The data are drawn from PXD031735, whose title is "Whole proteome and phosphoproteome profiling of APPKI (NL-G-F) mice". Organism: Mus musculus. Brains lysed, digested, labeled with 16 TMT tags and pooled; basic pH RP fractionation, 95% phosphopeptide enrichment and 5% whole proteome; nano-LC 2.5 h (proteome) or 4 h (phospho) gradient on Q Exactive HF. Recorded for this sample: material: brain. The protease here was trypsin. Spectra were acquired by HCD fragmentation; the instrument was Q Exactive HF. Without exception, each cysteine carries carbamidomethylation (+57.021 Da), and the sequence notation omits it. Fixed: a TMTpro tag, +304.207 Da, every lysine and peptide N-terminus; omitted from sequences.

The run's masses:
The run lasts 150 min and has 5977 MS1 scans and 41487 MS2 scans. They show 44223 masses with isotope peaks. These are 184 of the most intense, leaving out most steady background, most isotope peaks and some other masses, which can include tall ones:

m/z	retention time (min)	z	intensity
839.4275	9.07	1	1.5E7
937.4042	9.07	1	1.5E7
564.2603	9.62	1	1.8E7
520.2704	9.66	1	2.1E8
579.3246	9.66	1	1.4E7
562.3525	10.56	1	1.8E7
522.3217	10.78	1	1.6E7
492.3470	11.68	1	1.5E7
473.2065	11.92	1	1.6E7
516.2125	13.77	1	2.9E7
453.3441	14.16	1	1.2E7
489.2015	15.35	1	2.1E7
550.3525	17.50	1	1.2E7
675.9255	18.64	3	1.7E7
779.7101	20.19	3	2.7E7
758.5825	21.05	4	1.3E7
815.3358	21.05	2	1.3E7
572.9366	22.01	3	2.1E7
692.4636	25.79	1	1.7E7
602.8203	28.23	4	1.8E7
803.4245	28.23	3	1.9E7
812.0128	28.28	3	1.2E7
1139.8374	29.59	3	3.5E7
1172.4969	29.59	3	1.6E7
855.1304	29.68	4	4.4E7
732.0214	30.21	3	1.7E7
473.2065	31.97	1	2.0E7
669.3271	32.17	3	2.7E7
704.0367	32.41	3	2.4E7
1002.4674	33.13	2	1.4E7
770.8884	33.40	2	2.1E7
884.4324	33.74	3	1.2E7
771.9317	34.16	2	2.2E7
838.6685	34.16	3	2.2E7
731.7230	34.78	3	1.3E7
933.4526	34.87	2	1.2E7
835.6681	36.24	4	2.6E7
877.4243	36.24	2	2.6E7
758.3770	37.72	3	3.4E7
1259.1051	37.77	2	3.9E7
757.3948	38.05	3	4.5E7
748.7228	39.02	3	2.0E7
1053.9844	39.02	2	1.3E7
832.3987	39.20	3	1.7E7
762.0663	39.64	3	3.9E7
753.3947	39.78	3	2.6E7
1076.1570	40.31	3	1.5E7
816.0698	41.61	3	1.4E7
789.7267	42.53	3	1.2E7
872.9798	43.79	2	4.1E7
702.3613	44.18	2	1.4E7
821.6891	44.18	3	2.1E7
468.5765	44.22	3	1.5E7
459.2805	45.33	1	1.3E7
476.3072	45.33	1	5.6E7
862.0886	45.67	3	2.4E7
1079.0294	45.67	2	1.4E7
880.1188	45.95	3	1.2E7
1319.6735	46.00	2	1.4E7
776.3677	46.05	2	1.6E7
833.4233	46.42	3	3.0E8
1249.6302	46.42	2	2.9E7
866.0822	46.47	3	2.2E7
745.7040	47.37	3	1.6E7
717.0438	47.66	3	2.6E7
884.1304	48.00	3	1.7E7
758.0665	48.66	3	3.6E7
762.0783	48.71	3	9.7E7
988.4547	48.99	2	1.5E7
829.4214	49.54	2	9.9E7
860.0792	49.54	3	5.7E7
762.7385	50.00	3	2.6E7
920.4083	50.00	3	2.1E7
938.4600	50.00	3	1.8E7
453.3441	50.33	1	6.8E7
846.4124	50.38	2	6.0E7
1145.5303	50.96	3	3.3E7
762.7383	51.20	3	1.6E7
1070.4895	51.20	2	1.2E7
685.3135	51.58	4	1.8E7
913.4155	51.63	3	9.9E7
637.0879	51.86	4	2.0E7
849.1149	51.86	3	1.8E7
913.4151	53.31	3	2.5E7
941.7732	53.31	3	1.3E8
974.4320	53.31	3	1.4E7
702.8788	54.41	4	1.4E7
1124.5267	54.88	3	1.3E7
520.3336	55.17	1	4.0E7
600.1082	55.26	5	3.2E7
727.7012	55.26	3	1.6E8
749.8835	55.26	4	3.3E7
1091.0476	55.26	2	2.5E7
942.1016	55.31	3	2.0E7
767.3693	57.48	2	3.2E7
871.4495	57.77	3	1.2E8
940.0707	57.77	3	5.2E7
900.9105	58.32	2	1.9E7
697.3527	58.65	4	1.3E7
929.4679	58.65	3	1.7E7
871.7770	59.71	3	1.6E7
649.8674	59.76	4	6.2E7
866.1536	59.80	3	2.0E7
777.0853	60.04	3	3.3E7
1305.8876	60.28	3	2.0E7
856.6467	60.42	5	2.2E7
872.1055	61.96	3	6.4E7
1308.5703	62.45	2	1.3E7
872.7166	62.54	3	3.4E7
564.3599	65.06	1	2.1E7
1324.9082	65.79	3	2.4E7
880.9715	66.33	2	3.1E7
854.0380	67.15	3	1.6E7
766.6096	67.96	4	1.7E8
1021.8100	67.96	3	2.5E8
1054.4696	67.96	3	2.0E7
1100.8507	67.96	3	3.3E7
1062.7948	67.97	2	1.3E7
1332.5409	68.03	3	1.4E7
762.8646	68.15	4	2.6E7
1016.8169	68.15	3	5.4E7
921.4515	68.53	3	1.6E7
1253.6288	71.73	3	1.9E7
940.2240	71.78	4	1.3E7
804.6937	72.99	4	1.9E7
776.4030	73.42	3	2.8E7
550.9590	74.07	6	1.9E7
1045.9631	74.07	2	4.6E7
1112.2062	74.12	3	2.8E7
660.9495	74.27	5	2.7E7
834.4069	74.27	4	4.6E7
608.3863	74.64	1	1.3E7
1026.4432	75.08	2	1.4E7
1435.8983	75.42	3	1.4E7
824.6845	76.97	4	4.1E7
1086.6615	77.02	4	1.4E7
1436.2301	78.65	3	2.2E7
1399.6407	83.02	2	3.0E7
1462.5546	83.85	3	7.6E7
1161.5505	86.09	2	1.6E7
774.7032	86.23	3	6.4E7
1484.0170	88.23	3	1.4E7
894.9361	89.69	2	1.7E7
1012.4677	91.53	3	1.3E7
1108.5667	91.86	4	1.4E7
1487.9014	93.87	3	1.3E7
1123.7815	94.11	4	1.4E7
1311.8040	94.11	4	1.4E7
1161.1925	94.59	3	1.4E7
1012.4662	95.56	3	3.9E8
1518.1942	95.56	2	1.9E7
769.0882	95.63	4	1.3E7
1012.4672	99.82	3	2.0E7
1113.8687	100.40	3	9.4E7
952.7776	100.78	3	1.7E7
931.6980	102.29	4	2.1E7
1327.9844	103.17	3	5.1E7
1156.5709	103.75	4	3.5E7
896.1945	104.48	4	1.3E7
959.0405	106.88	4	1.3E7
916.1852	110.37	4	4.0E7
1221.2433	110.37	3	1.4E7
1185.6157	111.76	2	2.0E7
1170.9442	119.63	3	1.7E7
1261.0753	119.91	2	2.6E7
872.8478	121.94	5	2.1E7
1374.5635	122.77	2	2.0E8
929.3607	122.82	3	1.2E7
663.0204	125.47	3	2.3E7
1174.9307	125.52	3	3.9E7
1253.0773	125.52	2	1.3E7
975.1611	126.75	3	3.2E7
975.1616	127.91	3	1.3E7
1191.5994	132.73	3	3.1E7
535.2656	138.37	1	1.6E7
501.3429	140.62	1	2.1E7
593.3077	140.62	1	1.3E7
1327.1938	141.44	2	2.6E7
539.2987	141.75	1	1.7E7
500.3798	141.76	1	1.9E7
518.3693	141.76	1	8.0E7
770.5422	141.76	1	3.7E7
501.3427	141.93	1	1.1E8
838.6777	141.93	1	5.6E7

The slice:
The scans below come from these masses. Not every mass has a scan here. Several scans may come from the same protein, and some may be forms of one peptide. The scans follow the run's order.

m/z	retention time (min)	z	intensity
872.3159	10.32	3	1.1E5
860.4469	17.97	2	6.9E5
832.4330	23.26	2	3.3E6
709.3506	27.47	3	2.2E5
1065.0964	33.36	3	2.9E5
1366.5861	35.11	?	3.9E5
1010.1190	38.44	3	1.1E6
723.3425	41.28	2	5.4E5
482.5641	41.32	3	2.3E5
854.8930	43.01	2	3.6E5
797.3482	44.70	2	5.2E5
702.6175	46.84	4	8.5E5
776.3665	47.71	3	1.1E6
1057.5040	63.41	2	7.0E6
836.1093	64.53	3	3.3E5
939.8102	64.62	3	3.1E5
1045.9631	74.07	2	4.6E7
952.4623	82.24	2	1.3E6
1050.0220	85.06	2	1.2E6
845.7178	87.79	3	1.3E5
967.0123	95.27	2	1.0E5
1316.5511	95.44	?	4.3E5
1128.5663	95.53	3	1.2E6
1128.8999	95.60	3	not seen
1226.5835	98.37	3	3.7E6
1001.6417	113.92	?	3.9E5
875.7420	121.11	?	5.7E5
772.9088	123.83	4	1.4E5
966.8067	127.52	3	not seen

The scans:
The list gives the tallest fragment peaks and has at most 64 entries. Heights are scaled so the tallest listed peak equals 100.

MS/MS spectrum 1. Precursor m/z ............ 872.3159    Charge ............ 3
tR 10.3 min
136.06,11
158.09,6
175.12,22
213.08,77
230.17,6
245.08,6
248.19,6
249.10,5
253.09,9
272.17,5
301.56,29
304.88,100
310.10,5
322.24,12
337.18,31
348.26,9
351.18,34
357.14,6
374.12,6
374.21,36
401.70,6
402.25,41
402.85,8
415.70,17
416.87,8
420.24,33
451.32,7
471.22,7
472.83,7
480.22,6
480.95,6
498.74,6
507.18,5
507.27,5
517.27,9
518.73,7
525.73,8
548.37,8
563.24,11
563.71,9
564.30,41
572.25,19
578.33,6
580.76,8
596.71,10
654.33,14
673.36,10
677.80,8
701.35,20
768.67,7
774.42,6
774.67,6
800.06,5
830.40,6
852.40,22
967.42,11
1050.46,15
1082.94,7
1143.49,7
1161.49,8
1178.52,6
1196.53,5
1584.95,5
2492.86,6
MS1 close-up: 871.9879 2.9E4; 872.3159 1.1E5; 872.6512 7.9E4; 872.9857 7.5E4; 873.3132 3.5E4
Top candidate: DSGHEES[+79.9663]DQT[+79.9663]DS[+79.9663]EHDVQR
ID confidence: 95%
Fragment assignments: 175.12 (y1), 402.25 (y3), 517.27 (y4), 654.33 (y5), 420.24 (b1), 507.27 (b2), 564.30 (b3), 701.35 (b4), 351.18 (b4++), 830.40 (b5), 415.70 (b5++), 480.22 (b6++), 158.09 (y1-NH3), 852.40 (y7-H3PO4), 967.42 (y8-H3PO4), 471.22 (b6-H2O++), 1143.49 (b8-H3PO4), 572.25 (b8-H3PO4++), 673.36 (a4)

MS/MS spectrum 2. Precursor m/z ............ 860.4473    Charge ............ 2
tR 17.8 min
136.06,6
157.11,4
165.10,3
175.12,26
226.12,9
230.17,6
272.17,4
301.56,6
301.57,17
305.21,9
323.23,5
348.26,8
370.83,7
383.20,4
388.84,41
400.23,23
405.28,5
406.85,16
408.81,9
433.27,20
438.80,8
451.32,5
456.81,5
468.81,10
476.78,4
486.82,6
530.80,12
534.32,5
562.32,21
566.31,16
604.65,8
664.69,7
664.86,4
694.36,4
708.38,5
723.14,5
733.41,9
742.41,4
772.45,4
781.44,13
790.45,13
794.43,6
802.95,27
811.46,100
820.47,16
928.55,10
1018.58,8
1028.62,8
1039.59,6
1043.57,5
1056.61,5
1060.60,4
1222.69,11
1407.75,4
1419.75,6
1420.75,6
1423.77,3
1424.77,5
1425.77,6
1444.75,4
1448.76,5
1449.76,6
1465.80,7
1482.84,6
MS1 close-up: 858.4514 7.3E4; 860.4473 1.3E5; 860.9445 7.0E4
Top candidate: QEPLRQPS[+79.9663]PQR
ID confidence: 99%
Fragment assignments: 175.12 (y1), 400.23 (y3), 433.27 (b1), 562.32 (b2), 772.45 (b4), 928.55 (b5), 1056.61 (b6), 157.11 (y1-H2O), 383.20 (y3-NH3), 566.31 (y5-H3PO4), 694.36 (y6-H3PO4), 1060.60 (y9-H3PO4), 530.80 (y9-H3PO4++), 1039.59 (b6-NH3), 1222.69 (b8-H3PO4), 405.28 (a1), 534.32 (a2), 1028.62 (a6), 811.46 (prec-H3PO4++), 226.12 (internal QP), 305.21 (tag ion)

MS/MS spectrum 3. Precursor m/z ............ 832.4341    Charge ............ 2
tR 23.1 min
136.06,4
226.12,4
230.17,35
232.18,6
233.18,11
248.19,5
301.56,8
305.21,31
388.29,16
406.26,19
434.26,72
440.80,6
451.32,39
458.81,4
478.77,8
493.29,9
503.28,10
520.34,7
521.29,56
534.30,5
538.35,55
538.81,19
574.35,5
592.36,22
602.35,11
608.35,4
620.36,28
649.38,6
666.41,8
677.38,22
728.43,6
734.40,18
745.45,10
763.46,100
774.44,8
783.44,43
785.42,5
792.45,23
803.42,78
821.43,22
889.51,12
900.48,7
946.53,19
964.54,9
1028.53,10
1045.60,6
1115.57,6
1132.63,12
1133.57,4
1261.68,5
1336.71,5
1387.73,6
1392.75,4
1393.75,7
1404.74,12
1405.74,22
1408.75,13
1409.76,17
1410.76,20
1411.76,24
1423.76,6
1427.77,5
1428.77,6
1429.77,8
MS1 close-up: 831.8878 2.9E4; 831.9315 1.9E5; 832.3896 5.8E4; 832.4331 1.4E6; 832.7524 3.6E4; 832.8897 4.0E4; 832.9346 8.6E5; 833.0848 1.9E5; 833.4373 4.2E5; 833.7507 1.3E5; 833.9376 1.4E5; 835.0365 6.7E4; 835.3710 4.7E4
Top candidate: ESVGGS[+79.9663]PQSK
ID confidence: 99%
Fragment assignments: 451.32 (y1), 538.35 (y2), 666.41 (y3), 763.46 (y4), 434.26 (b1), 521.29 (b2), 620.36 (b3), 677.38 (b4), 734.40 (b5), 520.34 (y2-H2O), 649.38 (y3-NH3), 745.45 (y4-H2O), 889.51 (y6-H3PO4), 946.53 (y7-H3PO4), 1045.60 (y8-H3PO4), 1132.63 (y9-H3PO4), 503.28 (b2-H2O), 602.35 (b3-H2O), 803.42 (b6-H3PO4), 900.48 (b7-H3PO4), 1028.53 (b8-H3PO4), 1115.57 (b9-H3PO4), 406.26 (a1), 493.29 (a2), 592.36 (a3), 783.44 (prec-H3PO4++), 226.12 (internal PQ), 305.21 (tag ion)

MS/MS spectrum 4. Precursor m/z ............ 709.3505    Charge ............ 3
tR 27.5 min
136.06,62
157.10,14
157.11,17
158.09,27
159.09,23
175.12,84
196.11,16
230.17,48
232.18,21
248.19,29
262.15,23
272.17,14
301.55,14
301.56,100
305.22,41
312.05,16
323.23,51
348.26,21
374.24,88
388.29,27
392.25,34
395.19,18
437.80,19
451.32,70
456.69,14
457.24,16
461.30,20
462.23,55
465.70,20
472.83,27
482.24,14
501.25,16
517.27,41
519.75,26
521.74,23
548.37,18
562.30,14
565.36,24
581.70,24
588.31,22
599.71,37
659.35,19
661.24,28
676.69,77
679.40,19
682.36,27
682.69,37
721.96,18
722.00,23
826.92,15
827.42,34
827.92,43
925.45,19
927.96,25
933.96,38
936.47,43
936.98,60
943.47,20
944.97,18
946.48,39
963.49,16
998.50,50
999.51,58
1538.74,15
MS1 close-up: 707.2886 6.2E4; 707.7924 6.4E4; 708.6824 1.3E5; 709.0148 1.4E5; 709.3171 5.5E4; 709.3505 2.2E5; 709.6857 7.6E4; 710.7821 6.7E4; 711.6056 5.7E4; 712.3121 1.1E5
Top candidate: S[+79.9663]PSWQRPNQAAPSTGR via the M+2 peak
ID confidence: 70%
Not ruled out: SPS[+79.9663]WQRPNQAAPSTGR via the M+2 peak (15%)
The peaks do not settle the modification site.
Fragment assignments for the first candidate: 175.12 (y1), 517.27 (y5), 588.31 (y6), 659.35 (y7), 998.50 (y10), 826.92 (y15++), 157.11 (y1-H2O), 158.09 (y1-NH3), 1538.74 (y14-NH3), 159.09 (imm. W), 305.22 (tag ion), 827.42 (y15++ isotope), 827.92 (y15++ 2nd isotope), 999.51 (y10 isotope)

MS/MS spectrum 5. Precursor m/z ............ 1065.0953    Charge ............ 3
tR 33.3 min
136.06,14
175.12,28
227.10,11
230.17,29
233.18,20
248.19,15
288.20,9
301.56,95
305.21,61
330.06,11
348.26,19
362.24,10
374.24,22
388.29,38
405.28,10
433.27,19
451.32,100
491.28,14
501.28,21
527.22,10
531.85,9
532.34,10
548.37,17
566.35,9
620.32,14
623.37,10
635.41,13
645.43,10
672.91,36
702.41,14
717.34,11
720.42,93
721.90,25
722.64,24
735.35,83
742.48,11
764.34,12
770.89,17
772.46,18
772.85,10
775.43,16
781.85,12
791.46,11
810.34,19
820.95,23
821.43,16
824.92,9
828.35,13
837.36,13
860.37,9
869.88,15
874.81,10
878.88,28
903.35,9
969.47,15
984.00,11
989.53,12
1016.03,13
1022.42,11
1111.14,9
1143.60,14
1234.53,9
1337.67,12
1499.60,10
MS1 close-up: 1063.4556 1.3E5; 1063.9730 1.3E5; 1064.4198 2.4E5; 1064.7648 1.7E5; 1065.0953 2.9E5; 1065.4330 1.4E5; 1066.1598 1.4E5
Top candidate: GEEDGPEERS[+79.9663]GDET[+79.9663]PGS[+79.9663]EAPGDK
ID confidence: 75%
Fragment assignments: 451.32 (y1), 566.35 (y2), 623.37 (y3), 720.42 (y4), 791.46 (y5), 362.24 (b1), 491.28 (b2), 620.32 (b3), 735.35 (b4), 702.41 (y4-H2O), 989.53 (y7-H3PO4), 1143.60 (y9-H3PO4), 717.34 (b4-H2O), 772.85 (b12-H3PO4++), 837.36 (b13-H3PO4++), 305.21 (tag ion)

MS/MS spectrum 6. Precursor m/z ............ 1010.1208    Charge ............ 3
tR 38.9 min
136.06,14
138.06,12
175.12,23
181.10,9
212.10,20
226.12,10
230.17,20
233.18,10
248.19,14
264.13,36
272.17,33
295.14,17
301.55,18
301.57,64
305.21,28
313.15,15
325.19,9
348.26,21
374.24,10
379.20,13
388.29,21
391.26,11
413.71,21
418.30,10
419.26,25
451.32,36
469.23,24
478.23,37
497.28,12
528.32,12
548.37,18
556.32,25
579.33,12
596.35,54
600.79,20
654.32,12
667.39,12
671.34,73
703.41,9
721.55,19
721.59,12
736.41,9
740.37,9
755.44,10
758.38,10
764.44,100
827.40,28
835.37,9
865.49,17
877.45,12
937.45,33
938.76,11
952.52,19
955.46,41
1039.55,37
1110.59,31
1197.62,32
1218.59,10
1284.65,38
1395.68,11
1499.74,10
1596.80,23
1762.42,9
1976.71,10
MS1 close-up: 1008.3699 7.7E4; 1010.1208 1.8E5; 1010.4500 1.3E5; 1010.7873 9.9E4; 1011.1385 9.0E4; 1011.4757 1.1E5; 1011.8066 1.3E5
Top candidate: NHDSS[+79.9663]QPTT[+79.9663]PSQSSASSTPAPNLPR
ID confidence: 85%
Not ruled out: NHDSS[+79.9663]QPT[+79.9663]TPSQSSASSTPAPNLPR (10%)
The peaks do not settle the modification site.
Fragment assignments for the first candidate: 175.12 (y1), 272.17 (y2), 596.35 (y5), 667.39 (y6), 764.44 (y7), 865.49 (y8), 952.52 (y9), 1039.55 (y10), 1110.59 (y11), 1197.62 (y12), 1284.65 (y13), 1499.74 (y15), 1596.80 (y16), 419.26 (b1), 556.32 (b2), 671.34 (b3), 758.38 (b4), 579.33 (y5-NH3), 1395.68 (y14-NH3), 654.32 (b3-NH3), 740.37 (b4-H2O), 827.40 (b5-H3PO4), 955.46 (b6-H3PO4), 478.23 (b6-H3PO4++), 391.26 (a1), 528.32 (a2), 212.10 (internal PN), 226.12 (internal QP), 295.14 (internal PSQ-H2O), 313.15 (internal PSQ), 325.19 (internal PNL), 305.21 (tag ion)

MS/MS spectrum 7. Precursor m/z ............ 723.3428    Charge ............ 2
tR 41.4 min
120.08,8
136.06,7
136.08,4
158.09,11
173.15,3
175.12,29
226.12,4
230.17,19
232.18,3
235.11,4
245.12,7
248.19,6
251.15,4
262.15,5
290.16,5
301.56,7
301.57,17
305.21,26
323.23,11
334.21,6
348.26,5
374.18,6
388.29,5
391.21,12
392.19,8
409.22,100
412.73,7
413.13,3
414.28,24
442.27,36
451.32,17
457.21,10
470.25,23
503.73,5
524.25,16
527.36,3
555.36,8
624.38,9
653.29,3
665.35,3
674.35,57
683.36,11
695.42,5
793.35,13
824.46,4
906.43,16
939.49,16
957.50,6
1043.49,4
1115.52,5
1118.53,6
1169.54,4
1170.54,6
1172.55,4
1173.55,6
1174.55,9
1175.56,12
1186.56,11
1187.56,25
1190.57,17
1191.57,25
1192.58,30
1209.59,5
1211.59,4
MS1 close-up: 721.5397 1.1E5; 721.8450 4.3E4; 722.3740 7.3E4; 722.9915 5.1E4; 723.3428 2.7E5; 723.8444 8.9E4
Top candidate: HLS[+79.9663]AEDFSR
ID confidence: 99%
Fragment assignments: 175.12 (y1), 262.15 (y2), 409.22 (y3), 524.25 (y4), 653.29 (y5), 442.27 (b1), 555.36 (b2), 158.09 (y1-NH3), 245.12 (y2-NH3), 391.21 (y3-H2O), 392.19 (y3-NH3), 793.35 (y7-H3PO4), 906.43 (y8-H3PO4), 624.38 (b3-H3PO4), 695.42 (b4-H3PO4), 824.46 (b5-H3PO4), 412.73 (b5-H3PO4++), 939.49 (b6-H3PO4), 470.25 (b6-H3PO4++), 414.28 (a1), 527.36 (a2), 674.35 (prec-H3PO4++), 235.11 (internal FS), 120.08 (imm. F), 305.21 (tag ion)

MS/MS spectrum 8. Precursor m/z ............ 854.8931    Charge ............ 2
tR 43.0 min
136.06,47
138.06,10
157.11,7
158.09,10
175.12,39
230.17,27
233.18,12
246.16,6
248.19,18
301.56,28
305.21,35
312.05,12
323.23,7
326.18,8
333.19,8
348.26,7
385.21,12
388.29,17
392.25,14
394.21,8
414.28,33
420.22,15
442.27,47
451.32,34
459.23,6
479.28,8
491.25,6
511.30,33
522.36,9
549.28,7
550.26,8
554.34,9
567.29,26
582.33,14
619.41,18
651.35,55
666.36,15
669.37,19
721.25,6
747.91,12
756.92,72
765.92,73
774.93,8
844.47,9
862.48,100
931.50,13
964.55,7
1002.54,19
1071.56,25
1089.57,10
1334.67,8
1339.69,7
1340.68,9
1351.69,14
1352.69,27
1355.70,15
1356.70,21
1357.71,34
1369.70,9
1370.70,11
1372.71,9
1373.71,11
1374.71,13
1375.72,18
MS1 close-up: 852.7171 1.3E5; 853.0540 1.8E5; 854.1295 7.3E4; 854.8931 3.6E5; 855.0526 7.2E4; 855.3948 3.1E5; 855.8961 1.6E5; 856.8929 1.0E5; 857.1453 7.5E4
Top candidate: HS[+79.9663]AS[+79.9663]PVVFSSAR
ID confidence: 99%
Fragment assignments: 175.12 (y1), 246.16 (y2), 333.19 (y3), 420.22 (y4), 567.29 (y5), 666.36 (y6), 862.48 (y8), 442.27 (b1), 157.11 (y1-H2O), 158.09 (y1-NH3), 549.28 (y5-H2O), 550.26 (y5-NH3), 844.47 (y8-H2O), 931.50 (y9-H3PO4), 1002.54 (y10-H3PO4), 511.30 (b2-H3PO4), 582.33 (b3-H3PO4), 414.28 (a1), 305.21 (tag ion)

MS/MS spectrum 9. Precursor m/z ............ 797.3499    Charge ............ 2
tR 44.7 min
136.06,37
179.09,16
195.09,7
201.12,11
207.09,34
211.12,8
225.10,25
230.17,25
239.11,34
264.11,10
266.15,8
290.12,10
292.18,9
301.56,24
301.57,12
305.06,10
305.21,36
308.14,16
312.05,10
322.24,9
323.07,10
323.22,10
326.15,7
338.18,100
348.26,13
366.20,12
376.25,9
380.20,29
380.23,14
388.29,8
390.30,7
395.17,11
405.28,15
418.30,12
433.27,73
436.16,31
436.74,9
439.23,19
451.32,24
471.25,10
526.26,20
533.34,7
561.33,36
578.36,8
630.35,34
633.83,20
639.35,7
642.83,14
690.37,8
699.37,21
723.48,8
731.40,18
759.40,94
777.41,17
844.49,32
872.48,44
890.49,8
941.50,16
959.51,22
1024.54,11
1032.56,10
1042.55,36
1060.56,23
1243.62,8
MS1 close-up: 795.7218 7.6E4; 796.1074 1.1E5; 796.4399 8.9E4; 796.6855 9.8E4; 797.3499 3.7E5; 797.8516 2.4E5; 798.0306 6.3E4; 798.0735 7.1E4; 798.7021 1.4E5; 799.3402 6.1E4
Top candidate: QQS[+79.9663]EISTHS[+79.9663]I
ID confidence: 99%
Fragment assignments: 436.16 (y3), 433.27 (b1), 561.33 (b2), 201.12 (y2-H3PO4), 338.18 (y3-H3PO4), 439.23 (y4-H3PO4), 526.26 (y5-H3PO4), 639.35 (y6-H3PO4), 630.35 (b3-H3PO4), 759.40 (b4-H3PO4), 872.48 (b5-H3PO4), 959.51 (b6-H3PO4), 1060.56 (b7-H3PO4), 405.28 (a1), 533.34 (a2), 211.12 (internal TH-CO), 239.11 (internal TH), 305.06 (internal HS[+79.9663]), 308.14 (internal STH-H2O), 326.15 (internal STH), 305.21 (tag ion)

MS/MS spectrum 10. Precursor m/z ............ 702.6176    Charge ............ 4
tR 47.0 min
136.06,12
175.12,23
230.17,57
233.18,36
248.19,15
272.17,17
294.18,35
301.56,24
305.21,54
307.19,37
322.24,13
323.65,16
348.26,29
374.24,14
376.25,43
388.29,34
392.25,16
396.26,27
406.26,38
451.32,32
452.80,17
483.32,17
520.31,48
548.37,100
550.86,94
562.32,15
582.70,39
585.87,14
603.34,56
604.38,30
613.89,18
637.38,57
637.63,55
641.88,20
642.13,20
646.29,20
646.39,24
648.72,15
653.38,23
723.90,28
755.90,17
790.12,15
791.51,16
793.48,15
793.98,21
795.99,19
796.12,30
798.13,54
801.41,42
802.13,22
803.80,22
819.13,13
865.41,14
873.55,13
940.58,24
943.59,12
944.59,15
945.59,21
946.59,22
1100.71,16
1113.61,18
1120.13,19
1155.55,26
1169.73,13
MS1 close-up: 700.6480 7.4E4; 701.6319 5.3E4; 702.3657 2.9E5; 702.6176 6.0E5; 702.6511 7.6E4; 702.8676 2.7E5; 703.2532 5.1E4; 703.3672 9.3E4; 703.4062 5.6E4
Top candidate: TNT[+79.9663]M[+15.9949]N[+0.9840]GS[+79.9663]KSPVISRPK via the M+1 peak
ID confidence: 85%
Fragment assignments: 451.32 (y1), 548.37 (y2), 791.51 (y4), 396.26 (y4++), 452.80 (y5++), 1100.71 (y7), 550.86 (y7++), 406.26 (b1), 520.31 (b2), 1169.73 (y8-H2O), 873.55 (y11-H3PO4++), 603.34 (b3-H3PO4), 865.41 (b5-H3PO4), 305.21 (tag ion)

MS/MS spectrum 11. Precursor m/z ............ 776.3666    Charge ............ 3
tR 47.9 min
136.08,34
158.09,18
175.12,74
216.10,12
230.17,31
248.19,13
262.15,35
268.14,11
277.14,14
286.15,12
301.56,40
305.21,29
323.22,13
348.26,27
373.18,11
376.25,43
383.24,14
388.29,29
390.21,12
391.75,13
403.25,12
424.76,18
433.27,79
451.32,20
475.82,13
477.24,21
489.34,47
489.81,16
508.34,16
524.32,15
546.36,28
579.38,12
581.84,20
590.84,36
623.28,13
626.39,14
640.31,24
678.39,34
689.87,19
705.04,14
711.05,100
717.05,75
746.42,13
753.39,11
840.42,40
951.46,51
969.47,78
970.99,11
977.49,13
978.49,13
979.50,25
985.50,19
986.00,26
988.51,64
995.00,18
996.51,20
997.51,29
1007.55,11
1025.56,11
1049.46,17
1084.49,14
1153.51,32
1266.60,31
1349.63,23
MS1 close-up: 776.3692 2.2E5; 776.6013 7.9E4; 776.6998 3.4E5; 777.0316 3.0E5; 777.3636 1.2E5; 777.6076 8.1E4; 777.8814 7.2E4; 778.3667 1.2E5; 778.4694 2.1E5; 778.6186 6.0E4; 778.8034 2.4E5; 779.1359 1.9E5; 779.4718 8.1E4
Top candidate: ALHRT[+79.9663]LS[+79.9663]DESIYSSQR
ID confidence: 98%
Fragment assignments: 175.12 (y1), 390.21 (y3), 477.24 (y4), 640.31 (y5), 753.39 (y6), 840.42 (y7), 969.47 (y8), 1084.49 (y9), 376.25 (b1), 489.34 (b2), 626.39 (b3), 391.75 (b4++), 158.09 (y1-NH3), 286.15 (y2-NH3), 373.18 (y3-NH3), 623.28 (y5-NH3), 951.46 (y8-H2O), 1153.51 (y10-H3PO4), 1266.60 (y11-H3PO4), 383.24 (b4-NH3++), 433.27 (b5-H3PO4++), 489.81 (b6-H3PO4++), 348.26 (a1), 216.10 (internal SQ), 136.08 (imm. Y), 305.21 (tag ion)

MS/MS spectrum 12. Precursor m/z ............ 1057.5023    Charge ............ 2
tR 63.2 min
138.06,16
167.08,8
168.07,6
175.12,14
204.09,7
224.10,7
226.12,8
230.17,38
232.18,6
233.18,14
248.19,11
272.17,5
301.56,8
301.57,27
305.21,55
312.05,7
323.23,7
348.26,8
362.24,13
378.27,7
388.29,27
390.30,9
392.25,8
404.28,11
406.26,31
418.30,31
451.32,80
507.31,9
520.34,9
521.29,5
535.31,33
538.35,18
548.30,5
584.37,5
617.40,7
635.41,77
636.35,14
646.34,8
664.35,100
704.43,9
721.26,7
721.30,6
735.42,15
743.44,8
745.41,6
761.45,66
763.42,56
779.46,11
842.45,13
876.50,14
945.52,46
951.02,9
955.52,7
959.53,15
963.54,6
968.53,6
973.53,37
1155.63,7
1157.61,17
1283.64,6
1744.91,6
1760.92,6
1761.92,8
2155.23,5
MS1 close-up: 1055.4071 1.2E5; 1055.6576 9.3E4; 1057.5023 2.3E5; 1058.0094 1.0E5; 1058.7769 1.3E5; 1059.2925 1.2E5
Top candidate: TEEVLS[+79.9663]PDGS[+79.9663]PSK
ID confidence: 99%
Fragment assignments: 451.32 (y1), 538.35 (y2), 635.41 (y3), 406.26 (b1), 535.31 (b2), 664.35 (b3), 763.42 (b4), 876.50 (b5), 520.34 (y2-H2O), 617.40 (y3-H2O), 704.43 (y4-H3PO4), 761.45 (y5-H3PO4), 973.53 (y7-H3PO4), 646.34 (b3-H2O), 745.41 (b4-H2O), 945.52 (b6-H3PO4), 1157.61 (b8-H3PO4), 378.27 (a1), 507.31 (a2), 636.35 (a3), 735.42 (a4), 305.21 (tag ion)

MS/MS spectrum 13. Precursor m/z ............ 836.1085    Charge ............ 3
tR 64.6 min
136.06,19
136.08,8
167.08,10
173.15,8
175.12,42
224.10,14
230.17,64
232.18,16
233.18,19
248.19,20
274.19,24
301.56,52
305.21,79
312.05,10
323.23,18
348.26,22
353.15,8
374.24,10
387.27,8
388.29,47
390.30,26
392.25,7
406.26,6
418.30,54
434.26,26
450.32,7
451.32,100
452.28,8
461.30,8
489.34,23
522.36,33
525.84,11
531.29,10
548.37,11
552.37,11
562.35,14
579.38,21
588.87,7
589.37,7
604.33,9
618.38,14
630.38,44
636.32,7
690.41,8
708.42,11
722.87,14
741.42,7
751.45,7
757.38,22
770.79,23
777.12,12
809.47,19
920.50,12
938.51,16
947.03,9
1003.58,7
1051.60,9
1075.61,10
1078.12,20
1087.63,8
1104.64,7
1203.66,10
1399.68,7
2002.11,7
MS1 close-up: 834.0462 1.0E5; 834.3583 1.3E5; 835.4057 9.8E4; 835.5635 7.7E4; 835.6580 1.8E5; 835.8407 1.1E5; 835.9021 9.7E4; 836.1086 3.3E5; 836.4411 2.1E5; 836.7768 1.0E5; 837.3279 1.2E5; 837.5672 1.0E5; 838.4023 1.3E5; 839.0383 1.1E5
Top candidate: IAEKGS[+79.9663]T[+79.9663]IETEQK
ID confidence: 99%
Fragment assignments: 451.32 (y1), 579.38 (y2), 708.42 (y3), 809.47 (y4), 938.51 (y5), 1051.60 (y6), 418.30 (b1), 489.34 (b2), 618.38 (b3), 525.84 (b4++), 562.35 (y2-NH3), 690.41 (y3-H2O), 920.50 (y5-H2O), 588.87 (b6-H3PO4++), 390.30 (a1), 305.21 (tag ion), 589.37 (b6-H3PO4++ isotope)

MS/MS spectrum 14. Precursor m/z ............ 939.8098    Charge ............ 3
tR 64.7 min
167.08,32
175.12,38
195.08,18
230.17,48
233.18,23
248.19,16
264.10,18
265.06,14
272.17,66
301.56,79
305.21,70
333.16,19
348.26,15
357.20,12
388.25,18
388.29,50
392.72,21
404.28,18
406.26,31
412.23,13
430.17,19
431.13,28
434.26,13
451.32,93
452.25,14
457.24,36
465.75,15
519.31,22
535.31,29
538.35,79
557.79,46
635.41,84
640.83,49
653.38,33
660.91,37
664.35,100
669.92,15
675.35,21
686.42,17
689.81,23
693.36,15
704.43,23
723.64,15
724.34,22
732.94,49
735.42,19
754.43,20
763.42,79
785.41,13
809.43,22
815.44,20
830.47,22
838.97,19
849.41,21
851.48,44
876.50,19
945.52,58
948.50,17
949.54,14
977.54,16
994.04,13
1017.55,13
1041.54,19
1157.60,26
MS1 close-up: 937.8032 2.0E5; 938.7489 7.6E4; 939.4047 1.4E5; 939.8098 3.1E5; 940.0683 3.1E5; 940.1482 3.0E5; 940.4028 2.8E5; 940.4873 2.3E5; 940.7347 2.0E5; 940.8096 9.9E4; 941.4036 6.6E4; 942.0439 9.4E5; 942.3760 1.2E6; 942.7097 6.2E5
Relative to scan 12, the neutral mass is about 703.42 Da heavier. Recurring here: scan 12's b1, b2, b3, b4, b5, y1, y2 and y3.
Top candidate: TEEVLS[+79.9663]PDGSPSKS[+79.9663]PSK
ID confidence: 85%
Not ruled out: TEEVLS[+79.9663]PDGS[+79.9663]PSKSPSK (10%); TEEVLS[+79.9663]PDGSPS[+79.9663]KSPSK (5%)
The peaks do not settle the modification site.
Fragment assignments for the first candidate: 451.32 (y1), 538.35 (y2), 635.41 (y3), 406.26 (b1), 535.31 (b2), 664.35 (b3), 763.42 (b4), 876.50 (b5), 704.43 (y4-H3PO4), 660.91 (y7-H3PO4++), 732.94 (y9-H3PO4++), 838.97 (y11-H3PO4++), 945.52 (b6-H3PO4), 1157.60 (b8-H3PO4), 735.42 (a4), 305.21 (tag ion)

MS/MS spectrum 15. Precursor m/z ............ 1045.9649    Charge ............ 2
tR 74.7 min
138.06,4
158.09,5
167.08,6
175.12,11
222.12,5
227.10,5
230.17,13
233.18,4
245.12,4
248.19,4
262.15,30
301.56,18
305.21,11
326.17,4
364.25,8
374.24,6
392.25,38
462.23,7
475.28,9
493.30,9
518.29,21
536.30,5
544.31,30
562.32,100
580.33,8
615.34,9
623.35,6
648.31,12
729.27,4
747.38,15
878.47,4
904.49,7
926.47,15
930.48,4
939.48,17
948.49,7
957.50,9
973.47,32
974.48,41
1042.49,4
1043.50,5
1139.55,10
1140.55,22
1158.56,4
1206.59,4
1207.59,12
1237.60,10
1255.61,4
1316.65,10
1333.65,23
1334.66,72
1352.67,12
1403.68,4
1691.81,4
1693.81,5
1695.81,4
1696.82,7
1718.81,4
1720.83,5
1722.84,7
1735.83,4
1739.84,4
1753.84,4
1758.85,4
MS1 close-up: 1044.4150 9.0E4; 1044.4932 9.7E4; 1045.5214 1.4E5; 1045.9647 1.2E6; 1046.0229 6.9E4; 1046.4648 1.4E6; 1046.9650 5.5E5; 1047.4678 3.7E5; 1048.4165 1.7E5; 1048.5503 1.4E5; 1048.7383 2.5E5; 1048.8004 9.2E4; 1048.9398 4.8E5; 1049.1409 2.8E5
Top candidate: STS[+79.9663]PPPS[+79.9663]PEVWAESR
ID confidence: 99%
Fragment assignments: 175.12 (y1), 262.15 (y2), 462.23 (y4), 648.31 (y5), 747.38 (y6), 973.47 (y8), 392.25 (b1), 493.30 (b2), 158.09 (y1-NH3), 245.12 (y2-NH3), 1042.49 (y9-H3PO4), 1139.55 (y10-H3PO4), 1333.65 (y12-H3PO4), 475.28 (b2-H2O), 562.32 (b3-H3PO4), 364.25 (a1), 326.17 (internal PEV), 305.21 (tag ion)

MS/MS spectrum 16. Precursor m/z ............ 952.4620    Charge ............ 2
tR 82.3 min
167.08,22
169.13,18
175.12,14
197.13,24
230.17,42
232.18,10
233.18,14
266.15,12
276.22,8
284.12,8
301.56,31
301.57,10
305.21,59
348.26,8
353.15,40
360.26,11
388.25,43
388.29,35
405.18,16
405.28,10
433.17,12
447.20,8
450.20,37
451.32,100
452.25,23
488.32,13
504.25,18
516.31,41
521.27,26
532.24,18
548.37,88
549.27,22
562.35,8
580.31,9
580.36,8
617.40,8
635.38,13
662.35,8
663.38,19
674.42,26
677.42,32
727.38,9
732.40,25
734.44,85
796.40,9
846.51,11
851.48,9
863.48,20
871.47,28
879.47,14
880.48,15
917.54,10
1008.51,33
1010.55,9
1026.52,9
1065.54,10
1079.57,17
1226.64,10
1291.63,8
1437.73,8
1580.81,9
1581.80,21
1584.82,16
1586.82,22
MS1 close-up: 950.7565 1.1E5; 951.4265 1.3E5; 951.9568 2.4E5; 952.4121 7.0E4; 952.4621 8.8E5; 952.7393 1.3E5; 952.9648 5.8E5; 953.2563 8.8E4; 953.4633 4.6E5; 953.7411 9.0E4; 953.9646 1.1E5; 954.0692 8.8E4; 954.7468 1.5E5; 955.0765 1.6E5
Top candidate: M[+15.9949]QFS[+79.9663]FEGPEK
ID confidence: 99%
Fragment assignments: 451.32 (y1), 580.36 (y2), 677.42 (y3), 734.44 (y4), 863.48 (y5), 1010.55 (y6), 452.25 (b1), 580.31 (b2), 727.38 (b3), 562.35 (y2-H2O), 1079.57 (y7-H3PO4), 1226.64 (y8-H3PO4), 516.31 (b2-CH4SO), 663.38 (b3-CH4SO), 796.40 (b4-H3PO4), 284.12 (internal EGP), 305.21 (tag ion)

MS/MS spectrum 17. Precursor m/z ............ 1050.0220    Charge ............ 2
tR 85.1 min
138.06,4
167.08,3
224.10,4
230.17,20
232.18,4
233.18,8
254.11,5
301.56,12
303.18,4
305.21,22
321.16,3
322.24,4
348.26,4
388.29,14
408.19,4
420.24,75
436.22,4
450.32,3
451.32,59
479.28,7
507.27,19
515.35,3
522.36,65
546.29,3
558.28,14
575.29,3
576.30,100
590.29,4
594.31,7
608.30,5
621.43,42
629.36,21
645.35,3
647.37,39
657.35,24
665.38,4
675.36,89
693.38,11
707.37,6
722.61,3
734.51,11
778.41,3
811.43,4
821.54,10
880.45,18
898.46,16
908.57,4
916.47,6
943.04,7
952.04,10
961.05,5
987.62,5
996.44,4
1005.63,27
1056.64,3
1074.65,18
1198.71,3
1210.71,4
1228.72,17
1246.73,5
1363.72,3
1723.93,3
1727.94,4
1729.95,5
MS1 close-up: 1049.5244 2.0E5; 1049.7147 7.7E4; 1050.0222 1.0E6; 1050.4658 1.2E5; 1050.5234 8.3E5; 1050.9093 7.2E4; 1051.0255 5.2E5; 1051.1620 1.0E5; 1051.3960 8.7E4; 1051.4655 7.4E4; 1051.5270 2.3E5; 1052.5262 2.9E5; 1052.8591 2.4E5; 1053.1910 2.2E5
Top candidate: DSS[+79.9663]VPGS[+79.9663]PSSIVAK
ID confidence: 98%
Fragment assignments: 451.32 (y1), 522.36 (y2), 621.43 (y3), 734.51 (y4), 821.54 (y5), 908.57 (y6), 1005.63 (y7), 420.24 (b1), 507.27 (b2), 987.62 (y7-H2O), 1074.65 (y8-H3PO4), 1228.72 (y10-H3PO4), 576.30 (b3-H3PO4), 675.36 (b4-H3PO4), 996.44 (b7-H3PO4), 479.28 (a2), 305.21 (tag ion)

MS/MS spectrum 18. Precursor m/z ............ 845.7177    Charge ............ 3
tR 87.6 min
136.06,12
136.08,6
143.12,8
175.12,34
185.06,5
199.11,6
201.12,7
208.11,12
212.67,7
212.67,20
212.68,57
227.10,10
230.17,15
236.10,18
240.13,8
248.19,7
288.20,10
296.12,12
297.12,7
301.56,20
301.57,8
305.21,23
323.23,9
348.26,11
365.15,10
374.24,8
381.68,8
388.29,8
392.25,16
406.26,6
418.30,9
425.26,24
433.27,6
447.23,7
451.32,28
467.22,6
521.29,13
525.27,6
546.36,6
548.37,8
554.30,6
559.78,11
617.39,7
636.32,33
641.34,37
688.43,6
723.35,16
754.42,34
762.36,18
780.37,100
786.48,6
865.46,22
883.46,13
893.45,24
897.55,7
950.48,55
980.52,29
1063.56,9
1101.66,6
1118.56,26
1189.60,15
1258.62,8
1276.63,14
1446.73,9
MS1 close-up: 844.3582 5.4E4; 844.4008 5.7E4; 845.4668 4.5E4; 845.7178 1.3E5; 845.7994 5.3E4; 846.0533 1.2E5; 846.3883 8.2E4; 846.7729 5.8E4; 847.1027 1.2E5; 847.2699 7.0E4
Top candidate: SEDSGIGLSAS[+79.9663]S[+79.9663]PELSEHLR
ID confidence: 65%
Not ruled out: SEDSGIGLS[+79.9663]ASS[+79.9663]PELSEHLR (35%)
The peaks do not settle the modification site.
Fragment assignments for the first candidate: 175.12 (y1), 288.20 (y2), 425.26 (y3), 554.30 (y4), 641.34 (y5), 754.42 (y6), 883.46 (y7), 980.52 (y8), 392.25 (b1), 521.29 (b2), 636.32 (b3), 723.35 (b4), 780.37 (b5), 893.45 (b6), 950.48 (b7), 1063.56 (b8), 865.46 (y7-H2O), 525.27 (y9-H3PO4++), 762.36 (b5-H2O), 199.11 (internal PE-CO), 201.12 (internal LS), 227.10 (internal PE), 467.22 (internal LSEH), 305.21 (tag ion)

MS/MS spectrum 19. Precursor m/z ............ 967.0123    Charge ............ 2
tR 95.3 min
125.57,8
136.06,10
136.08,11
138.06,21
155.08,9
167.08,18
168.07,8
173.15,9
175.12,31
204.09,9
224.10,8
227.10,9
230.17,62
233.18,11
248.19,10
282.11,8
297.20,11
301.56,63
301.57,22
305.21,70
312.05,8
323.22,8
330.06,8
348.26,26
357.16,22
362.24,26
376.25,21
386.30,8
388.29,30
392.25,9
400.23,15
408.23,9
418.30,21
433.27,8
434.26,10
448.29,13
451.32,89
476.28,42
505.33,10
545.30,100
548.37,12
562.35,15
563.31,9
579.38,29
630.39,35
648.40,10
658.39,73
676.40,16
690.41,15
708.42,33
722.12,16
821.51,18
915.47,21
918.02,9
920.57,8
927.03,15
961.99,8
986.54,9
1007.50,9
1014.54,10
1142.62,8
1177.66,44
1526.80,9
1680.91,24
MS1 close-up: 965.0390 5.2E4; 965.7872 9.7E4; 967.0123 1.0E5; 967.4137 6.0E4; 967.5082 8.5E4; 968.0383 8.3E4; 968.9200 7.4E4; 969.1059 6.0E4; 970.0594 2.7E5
Top candidate: GNS[+79.9663]LPCVLEQK
ID confidence: 99%
Fragment assignments: 451.32 (y1), 579.38 (y2), 708.42 (y3), 821.51 (y4), 920.57 (y5), 1177.66 (y7), 362.24 (b1), 476.28 (b2), 562.35 (y2-NH3), 690.41 (y3-H2O), 545.30 (b3-H3PO4), 658.39 (b4-H3PO4), 915.47 (b6-H3PO4), 1014.54 (b7-H3PO4), 448.29 (a2), 918.02 (prec-H3PO4++), 357.16 (internal PCV), 305.21 (tag ion)

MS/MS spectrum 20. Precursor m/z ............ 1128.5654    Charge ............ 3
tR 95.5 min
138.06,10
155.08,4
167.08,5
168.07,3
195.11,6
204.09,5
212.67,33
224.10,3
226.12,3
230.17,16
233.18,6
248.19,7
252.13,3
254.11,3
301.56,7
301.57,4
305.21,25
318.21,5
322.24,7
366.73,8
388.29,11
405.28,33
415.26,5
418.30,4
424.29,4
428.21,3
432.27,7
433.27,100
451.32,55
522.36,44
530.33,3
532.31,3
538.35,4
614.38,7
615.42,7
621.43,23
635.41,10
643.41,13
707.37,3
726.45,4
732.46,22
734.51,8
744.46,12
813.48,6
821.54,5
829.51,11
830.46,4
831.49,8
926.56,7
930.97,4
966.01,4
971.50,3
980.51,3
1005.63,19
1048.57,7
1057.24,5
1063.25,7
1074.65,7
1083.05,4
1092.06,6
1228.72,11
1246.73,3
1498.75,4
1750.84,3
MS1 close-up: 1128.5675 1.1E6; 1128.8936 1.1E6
Top candidate: QPLTSPGS[+79.9663]VSSSRDSSVPGS[+79.9663]PSSIVAK via the M+1 peak
ID confidence: 10%
Not ruled out: QPLTSPGSVSSSRDSS[+79.9663]VPGS[+79.9663]PSSIVAK via the M+1 peak (10%); QPLTSPGSVSSSRDS[+79.9663]SVPGS[+79.9663]PSSIVAK via the M+1 peak (5%); QPLTSPGSVS[+79.9663]SSRDSSVPGS[+79.9663]PSSIVAK via the M+1 peak (5%)
The peaks do not settle the modification site.
Fragment assignments for the first candidate: 451.32 (y1), 522.36 (y2), 621.43 (y3), 734.51 (y4), 821.54 (y5), 1005.63 (y7), 433.27 (b1), 530.33 (b2), 643.41 (b3), 744.46 (b4), 831.49 (b5), 1074.65 (y8-H3PO4), 1228.72 (y10-H3PO4), 726.45 (b4-H2O), 813.48 (b5-H2O), 405.28 (a1), 615.42 (a3), 155.08 (internal PG), 305.21 (tag ion)

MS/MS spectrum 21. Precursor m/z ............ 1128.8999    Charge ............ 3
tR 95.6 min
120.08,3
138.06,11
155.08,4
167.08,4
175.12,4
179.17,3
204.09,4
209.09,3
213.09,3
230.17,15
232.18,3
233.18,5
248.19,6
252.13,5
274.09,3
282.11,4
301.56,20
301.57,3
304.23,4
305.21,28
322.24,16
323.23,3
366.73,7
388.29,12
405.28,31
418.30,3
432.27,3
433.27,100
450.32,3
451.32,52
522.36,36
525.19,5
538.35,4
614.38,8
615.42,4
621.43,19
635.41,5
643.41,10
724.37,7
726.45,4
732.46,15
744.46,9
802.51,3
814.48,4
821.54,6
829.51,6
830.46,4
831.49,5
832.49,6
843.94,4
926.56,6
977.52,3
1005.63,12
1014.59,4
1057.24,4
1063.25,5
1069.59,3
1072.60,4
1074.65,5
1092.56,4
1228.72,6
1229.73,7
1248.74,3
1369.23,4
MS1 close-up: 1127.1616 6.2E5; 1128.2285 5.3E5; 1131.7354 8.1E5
Top candidate: QPLTSPGSVSSSRDSS[+79.9663]VPGS[+79.9663]PSSIVAK via the M+2 peak
ID confidence: 20%
Not ruled out: QPLTSPGSVS[+79.9663]SSRDSSVPGS[+79.9663]PSSIVAK via the M+2 peak (15%); QPLTSPGSVSSSRDS[+79.9663]SVPGS[+79.9663]PSSIVAK via the M+2 peak (15%); QPLTSPGSVSSS[+79.9663]RDSSVPGS[+79.9663]PSSIVAK via the M+2 peak (15%)
The peaks do not settle the modification site.
Fragment assignments for the first candidate: 451.32 (y1), 522.36 (y2), 621.43 (y3), 821.54 (y5), 1005.63 (y7), 433.27 (b1), 643.41 (b3), 744.46 (b4), 831.49 (b5), 1072.60 (b8), 1074.65 (y8-H3PO4), 1228.72 (y10-H3PO4), 726.45 (b4-H2O), 843.94 (b14-NH3++), 405.28 (a1), 615.42 (a3), 155.08 (internal PG), 305.21 (tag ion), 832.49 (b5 isotope), 1229.73 (y10-H3PO4 isotope)

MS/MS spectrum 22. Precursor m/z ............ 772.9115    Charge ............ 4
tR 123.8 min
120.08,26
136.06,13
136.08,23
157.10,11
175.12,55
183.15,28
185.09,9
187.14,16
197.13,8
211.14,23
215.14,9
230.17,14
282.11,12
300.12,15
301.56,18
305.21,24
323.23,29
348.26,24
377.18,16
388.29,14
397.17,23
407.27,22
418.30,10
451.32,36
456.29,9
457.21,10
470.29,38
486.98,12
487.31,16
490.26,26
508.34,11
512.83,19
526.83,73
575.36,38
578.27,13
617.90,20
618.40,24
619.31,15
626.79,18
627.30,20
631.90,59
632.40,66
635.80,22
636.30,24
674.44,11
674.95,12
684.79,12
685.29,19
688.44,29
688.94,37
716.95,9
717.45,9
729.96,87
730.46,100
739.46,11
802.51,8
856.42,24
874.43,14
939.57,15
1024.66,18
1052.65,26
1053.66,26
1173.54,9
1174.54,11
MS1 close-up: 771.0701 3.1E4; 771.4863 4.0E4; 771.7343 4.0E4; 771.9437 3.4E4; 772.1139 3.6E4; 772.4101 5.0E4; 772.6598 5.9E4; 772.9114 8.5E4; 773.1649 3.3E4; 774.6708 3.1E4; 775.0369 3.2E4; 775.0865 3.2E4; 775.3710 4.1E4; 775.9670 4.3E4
Top candidate: LRVEHLPLLTIEPPSDS[+79.9663]SVELSDR via the M+2 peak
ID confidence: 55%
Not ruled out: LRVEHLPLLTIEPPSDSS[+79.9663]VELSDR via the M+2 peak (40%)
The peaks do not settle the modification site.
Fragment assignments for the first candidate: 175.12 (y1), 377.18 (y3), 490.26 (y4), 619.31 (y5), 684.79 (y12++), 418.30 (b1), 802.51 (b4), 939.57 (b5), 470.29 (b5++), 1052.65 (b6), 526.83 (b6++), 575.36 (b7++), 631.90 (b8++), 688.44 (b9++), 874.43 (y8-H3PO4), 1173.54 (y11-H3PO4), 635.80 (y12-H3PO4++), 729.96 (b10-H2O++), 1024.66 (a6), 157.10 (internal PS-CO), 183.15 (internal LP-CO), 185.09 (internal PS), 187.14 (internal LT-CO), 197.13 (internal LT-H2O), 211.14 (internal LP), 215.14 (internal LT), 282.11 (internal PSD-H2O), 300.12 (internal PSD), 397.17 (internal PPSD), 305.21 (tag ion), 632.40 (b8++ isotope), 636.30 (y12-H3PO4++ isotope), 685.29 (y12++ isotope), 688.94 (b9++ isotope), 730.46 (b10-H2O++ isotope), 1053.66 (b6 isotope), 1174.54 (y11-H3PO4 isotope)

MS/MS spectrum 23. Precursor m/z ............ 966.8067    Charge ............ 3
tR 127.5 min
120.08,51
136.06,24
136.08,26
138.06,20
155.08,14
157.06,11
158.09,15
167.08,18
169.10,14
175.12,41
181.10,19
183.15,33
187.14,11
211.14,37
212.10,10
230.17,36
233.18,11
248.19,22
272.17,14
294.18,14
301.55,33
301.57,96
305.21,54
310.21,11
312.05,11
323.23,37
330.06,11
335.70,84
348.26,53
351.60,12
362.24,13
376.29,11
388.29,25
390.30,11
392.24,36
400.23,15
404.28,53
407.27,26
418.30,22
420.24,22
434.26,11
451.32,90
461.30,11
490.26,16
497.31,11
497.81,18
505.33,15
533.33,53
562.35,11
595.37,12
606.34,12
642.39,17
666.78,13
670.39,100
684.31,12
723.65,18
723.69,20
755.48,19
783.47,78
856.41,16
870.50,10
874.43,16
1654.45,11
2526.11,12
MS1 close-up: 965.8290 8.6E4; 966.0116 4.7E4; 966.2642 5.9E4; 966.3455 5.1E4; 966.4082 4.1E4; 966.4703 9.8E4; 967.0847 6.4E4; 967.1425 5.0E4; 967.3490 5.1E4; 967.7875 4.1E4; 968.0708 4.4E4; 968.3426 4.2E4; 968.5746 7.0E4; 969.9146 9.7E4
Top candidate: VEHLPLLT[+79.9663]IEPPSDS[+79.9663]SVELSDR via the M+1 peak
ID confidence: 45%
Not ruled out: VEHLPLLT[+79.9663]IEPPSDSS[+79.9663]VELSDR via the M+1 peak (40%)
The peaks do not settle the modification site.
Fragment assignments for the first candidate: 175.12 (y1), 490.26 (y4), 404.28 (b1), 533.33 (b2), 670.39 (b3), 335.70 (b3++), 783.47 (b4), 392.24 (b4++), 497.31 (b6++), 158.09 (y1-NH3), 874.43 (y8-H3PO4), 595.37 (b8-H3PO4++), 376.29 (a1), 505.33 (a2), 642.39 (a3), 755.48 (a4), 305.21 (tag ion), 497.81 (b6++ isotope)

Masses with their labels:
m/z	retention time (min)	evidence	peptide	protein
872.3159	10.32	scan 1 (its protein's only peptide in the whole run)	DSGHEES[+79.9663]DQT[+79.9663]DS[+79.9663]EHDVQR	Pcdh19 (rests on one peptide)
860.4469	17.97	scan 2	QEPLRQPS[+79.9663]PQR	Nlgn3
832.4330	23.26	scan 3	ESVGGS[+79.9663]PQSK	Dmtn
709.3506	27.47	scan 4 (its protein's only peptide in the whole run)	S[+79.9663]PSWQRPNQAAPSTGR via the M+2 peak (site uncertain)	Pdlim5 (rests on one peptide)
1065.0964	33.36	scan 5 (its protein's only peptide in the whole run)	GEEDGPEERS[+79.9663]GDET[+79.9663]PGS[+79.9663]EAPGDK (uncertain)	Hnrnpul2, if the peptide is right (rests on one peptide)
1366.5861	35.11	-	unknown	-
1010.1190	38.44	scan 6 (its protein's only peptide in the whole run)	NHDSS[+79.9663]QPTT[+79.9663]PSQSSASSTPAPNLPR (site uncertain)	Mvb12b (rests on one peptide)
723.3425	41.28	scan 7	HLS[+79.9663]AEDFSR	Dmtn
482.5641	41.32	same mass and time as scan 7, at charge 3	HLS[+79.9663]AEDFSR	Dmtn
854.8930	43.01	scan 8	HS[+79.9663]AS[+79.9663]PVVFSSAR	Sipa1l1
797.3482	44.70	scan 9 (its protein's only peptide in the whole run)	QQS[+79.9663]EISTHS[+79.9663]I	Rasa3 (rests on one peptide)
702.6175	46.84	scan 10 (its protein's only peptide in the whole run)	TNT[+79.9663]M[+15.9949]N[+0.9840]GS[+79.9663]KSPVISRPK via the M+1 peak	Enah (rests on one peptide)
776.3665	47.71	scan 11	ALHRT[+79.9663]LS[+79.9663]DESIYSSQR	Sipa1l1
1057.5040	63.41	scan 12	TEEVLS[+79.9663]PDGS[+79.9663]PSK	Add3
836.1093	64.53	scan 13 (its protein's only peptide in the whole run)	IAEKGS[+79.9663]T[+79.9663]IETEQK	Enah (rests on one peptide)
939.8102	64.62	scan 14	TEEVLS[+79.9663]PDGSPSKS[+79.9663]PSK (site uncertain)	Add3
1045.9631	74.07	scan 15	STS[+79.9663]PPPS[+79.9663]PEVWAESR	Dmtn
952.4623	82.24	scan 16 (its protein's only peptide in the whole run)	M[+15.9949]QFS[+79.9663]FEGPEK	Iqsec1 (rests on one peptide)
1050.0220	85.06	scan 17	DSS[+79.9663]VPGS[+79.9663]PSSIVAK	Dmtn
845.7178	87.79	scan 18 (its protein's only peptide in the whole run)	SEDSGIGLSAS[+79.9663]S[+79.9663]PELSEHLR (site uncertain)	Dop1b (rests on one peptide)
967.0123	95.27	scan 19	GNS[+79.9663]LPCVLEQK	Dmtn
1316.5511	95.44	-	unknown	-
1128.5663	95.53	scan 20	QPLTSPGS[+79.9663]VSSSRDSSVPGS[+79.9663]PSSIVAK via the M+1 peak (only a guess)	Dmtn, if the peptide is right
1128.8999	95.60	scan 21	QPLTSPGSVSSSRDSS[+79.9663]VPGS[+79.9663]PSSIVAK via the M+2 peak (only a guess)	Dmtn, if the peptide is right
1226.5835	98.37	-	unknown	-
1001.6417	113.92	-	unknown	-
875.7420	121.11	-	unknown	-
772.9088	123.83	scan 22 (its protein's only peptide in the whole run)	LRVEHLPLLTIEPPSDS[+79.9663]SVELSDR via the M+2 peak (site uncertain)	Iqsec1 (rests on one peptide)
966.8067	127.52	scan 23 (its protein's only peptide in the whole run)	VEHLPLLT[+79.9663]IEPPSDS[+79.9663]SVELSDR via the M+1 peak (site uncertain)	Iqsec1 (rests on one peptide)

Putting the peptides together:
- Scans 3, 7, 15, 17 and 19: 5 peptides of Dematin (Dmtn, Q9WV69). These scans cover residues 20-33, 90-104, 151-160, 331-341 and 370-378 of its 405 residues. Scans 20 and 21 may belong here too.
- Scans 8 and 11: 2 peptides of Signal-induced proliferation-associated 1-like protein 1 (Sipa1l1, Q8C0T5). These scans cover residues 1409-1420 and 1558-1573 of its 1782 residues.
- Scans 10 and 13: 2 peptides of Protein enabled homolog (Enah, Q03173). These scans cover residues 690-702 and 732-747 of its 802 residues.
- Scans 12 and 14: 2 peptides of Gamma-adducin (Add3, Q9QYB5). These scans cover residues 668-684 of its 706 residues.
- Scans 16, 22 and 23: 3 peptides of IQ motif and SEC7 domain-containing protein 1 (Iqsec1, Q8R0S2). These scans cover residues 176-185 and 370-393 of its 961 residues.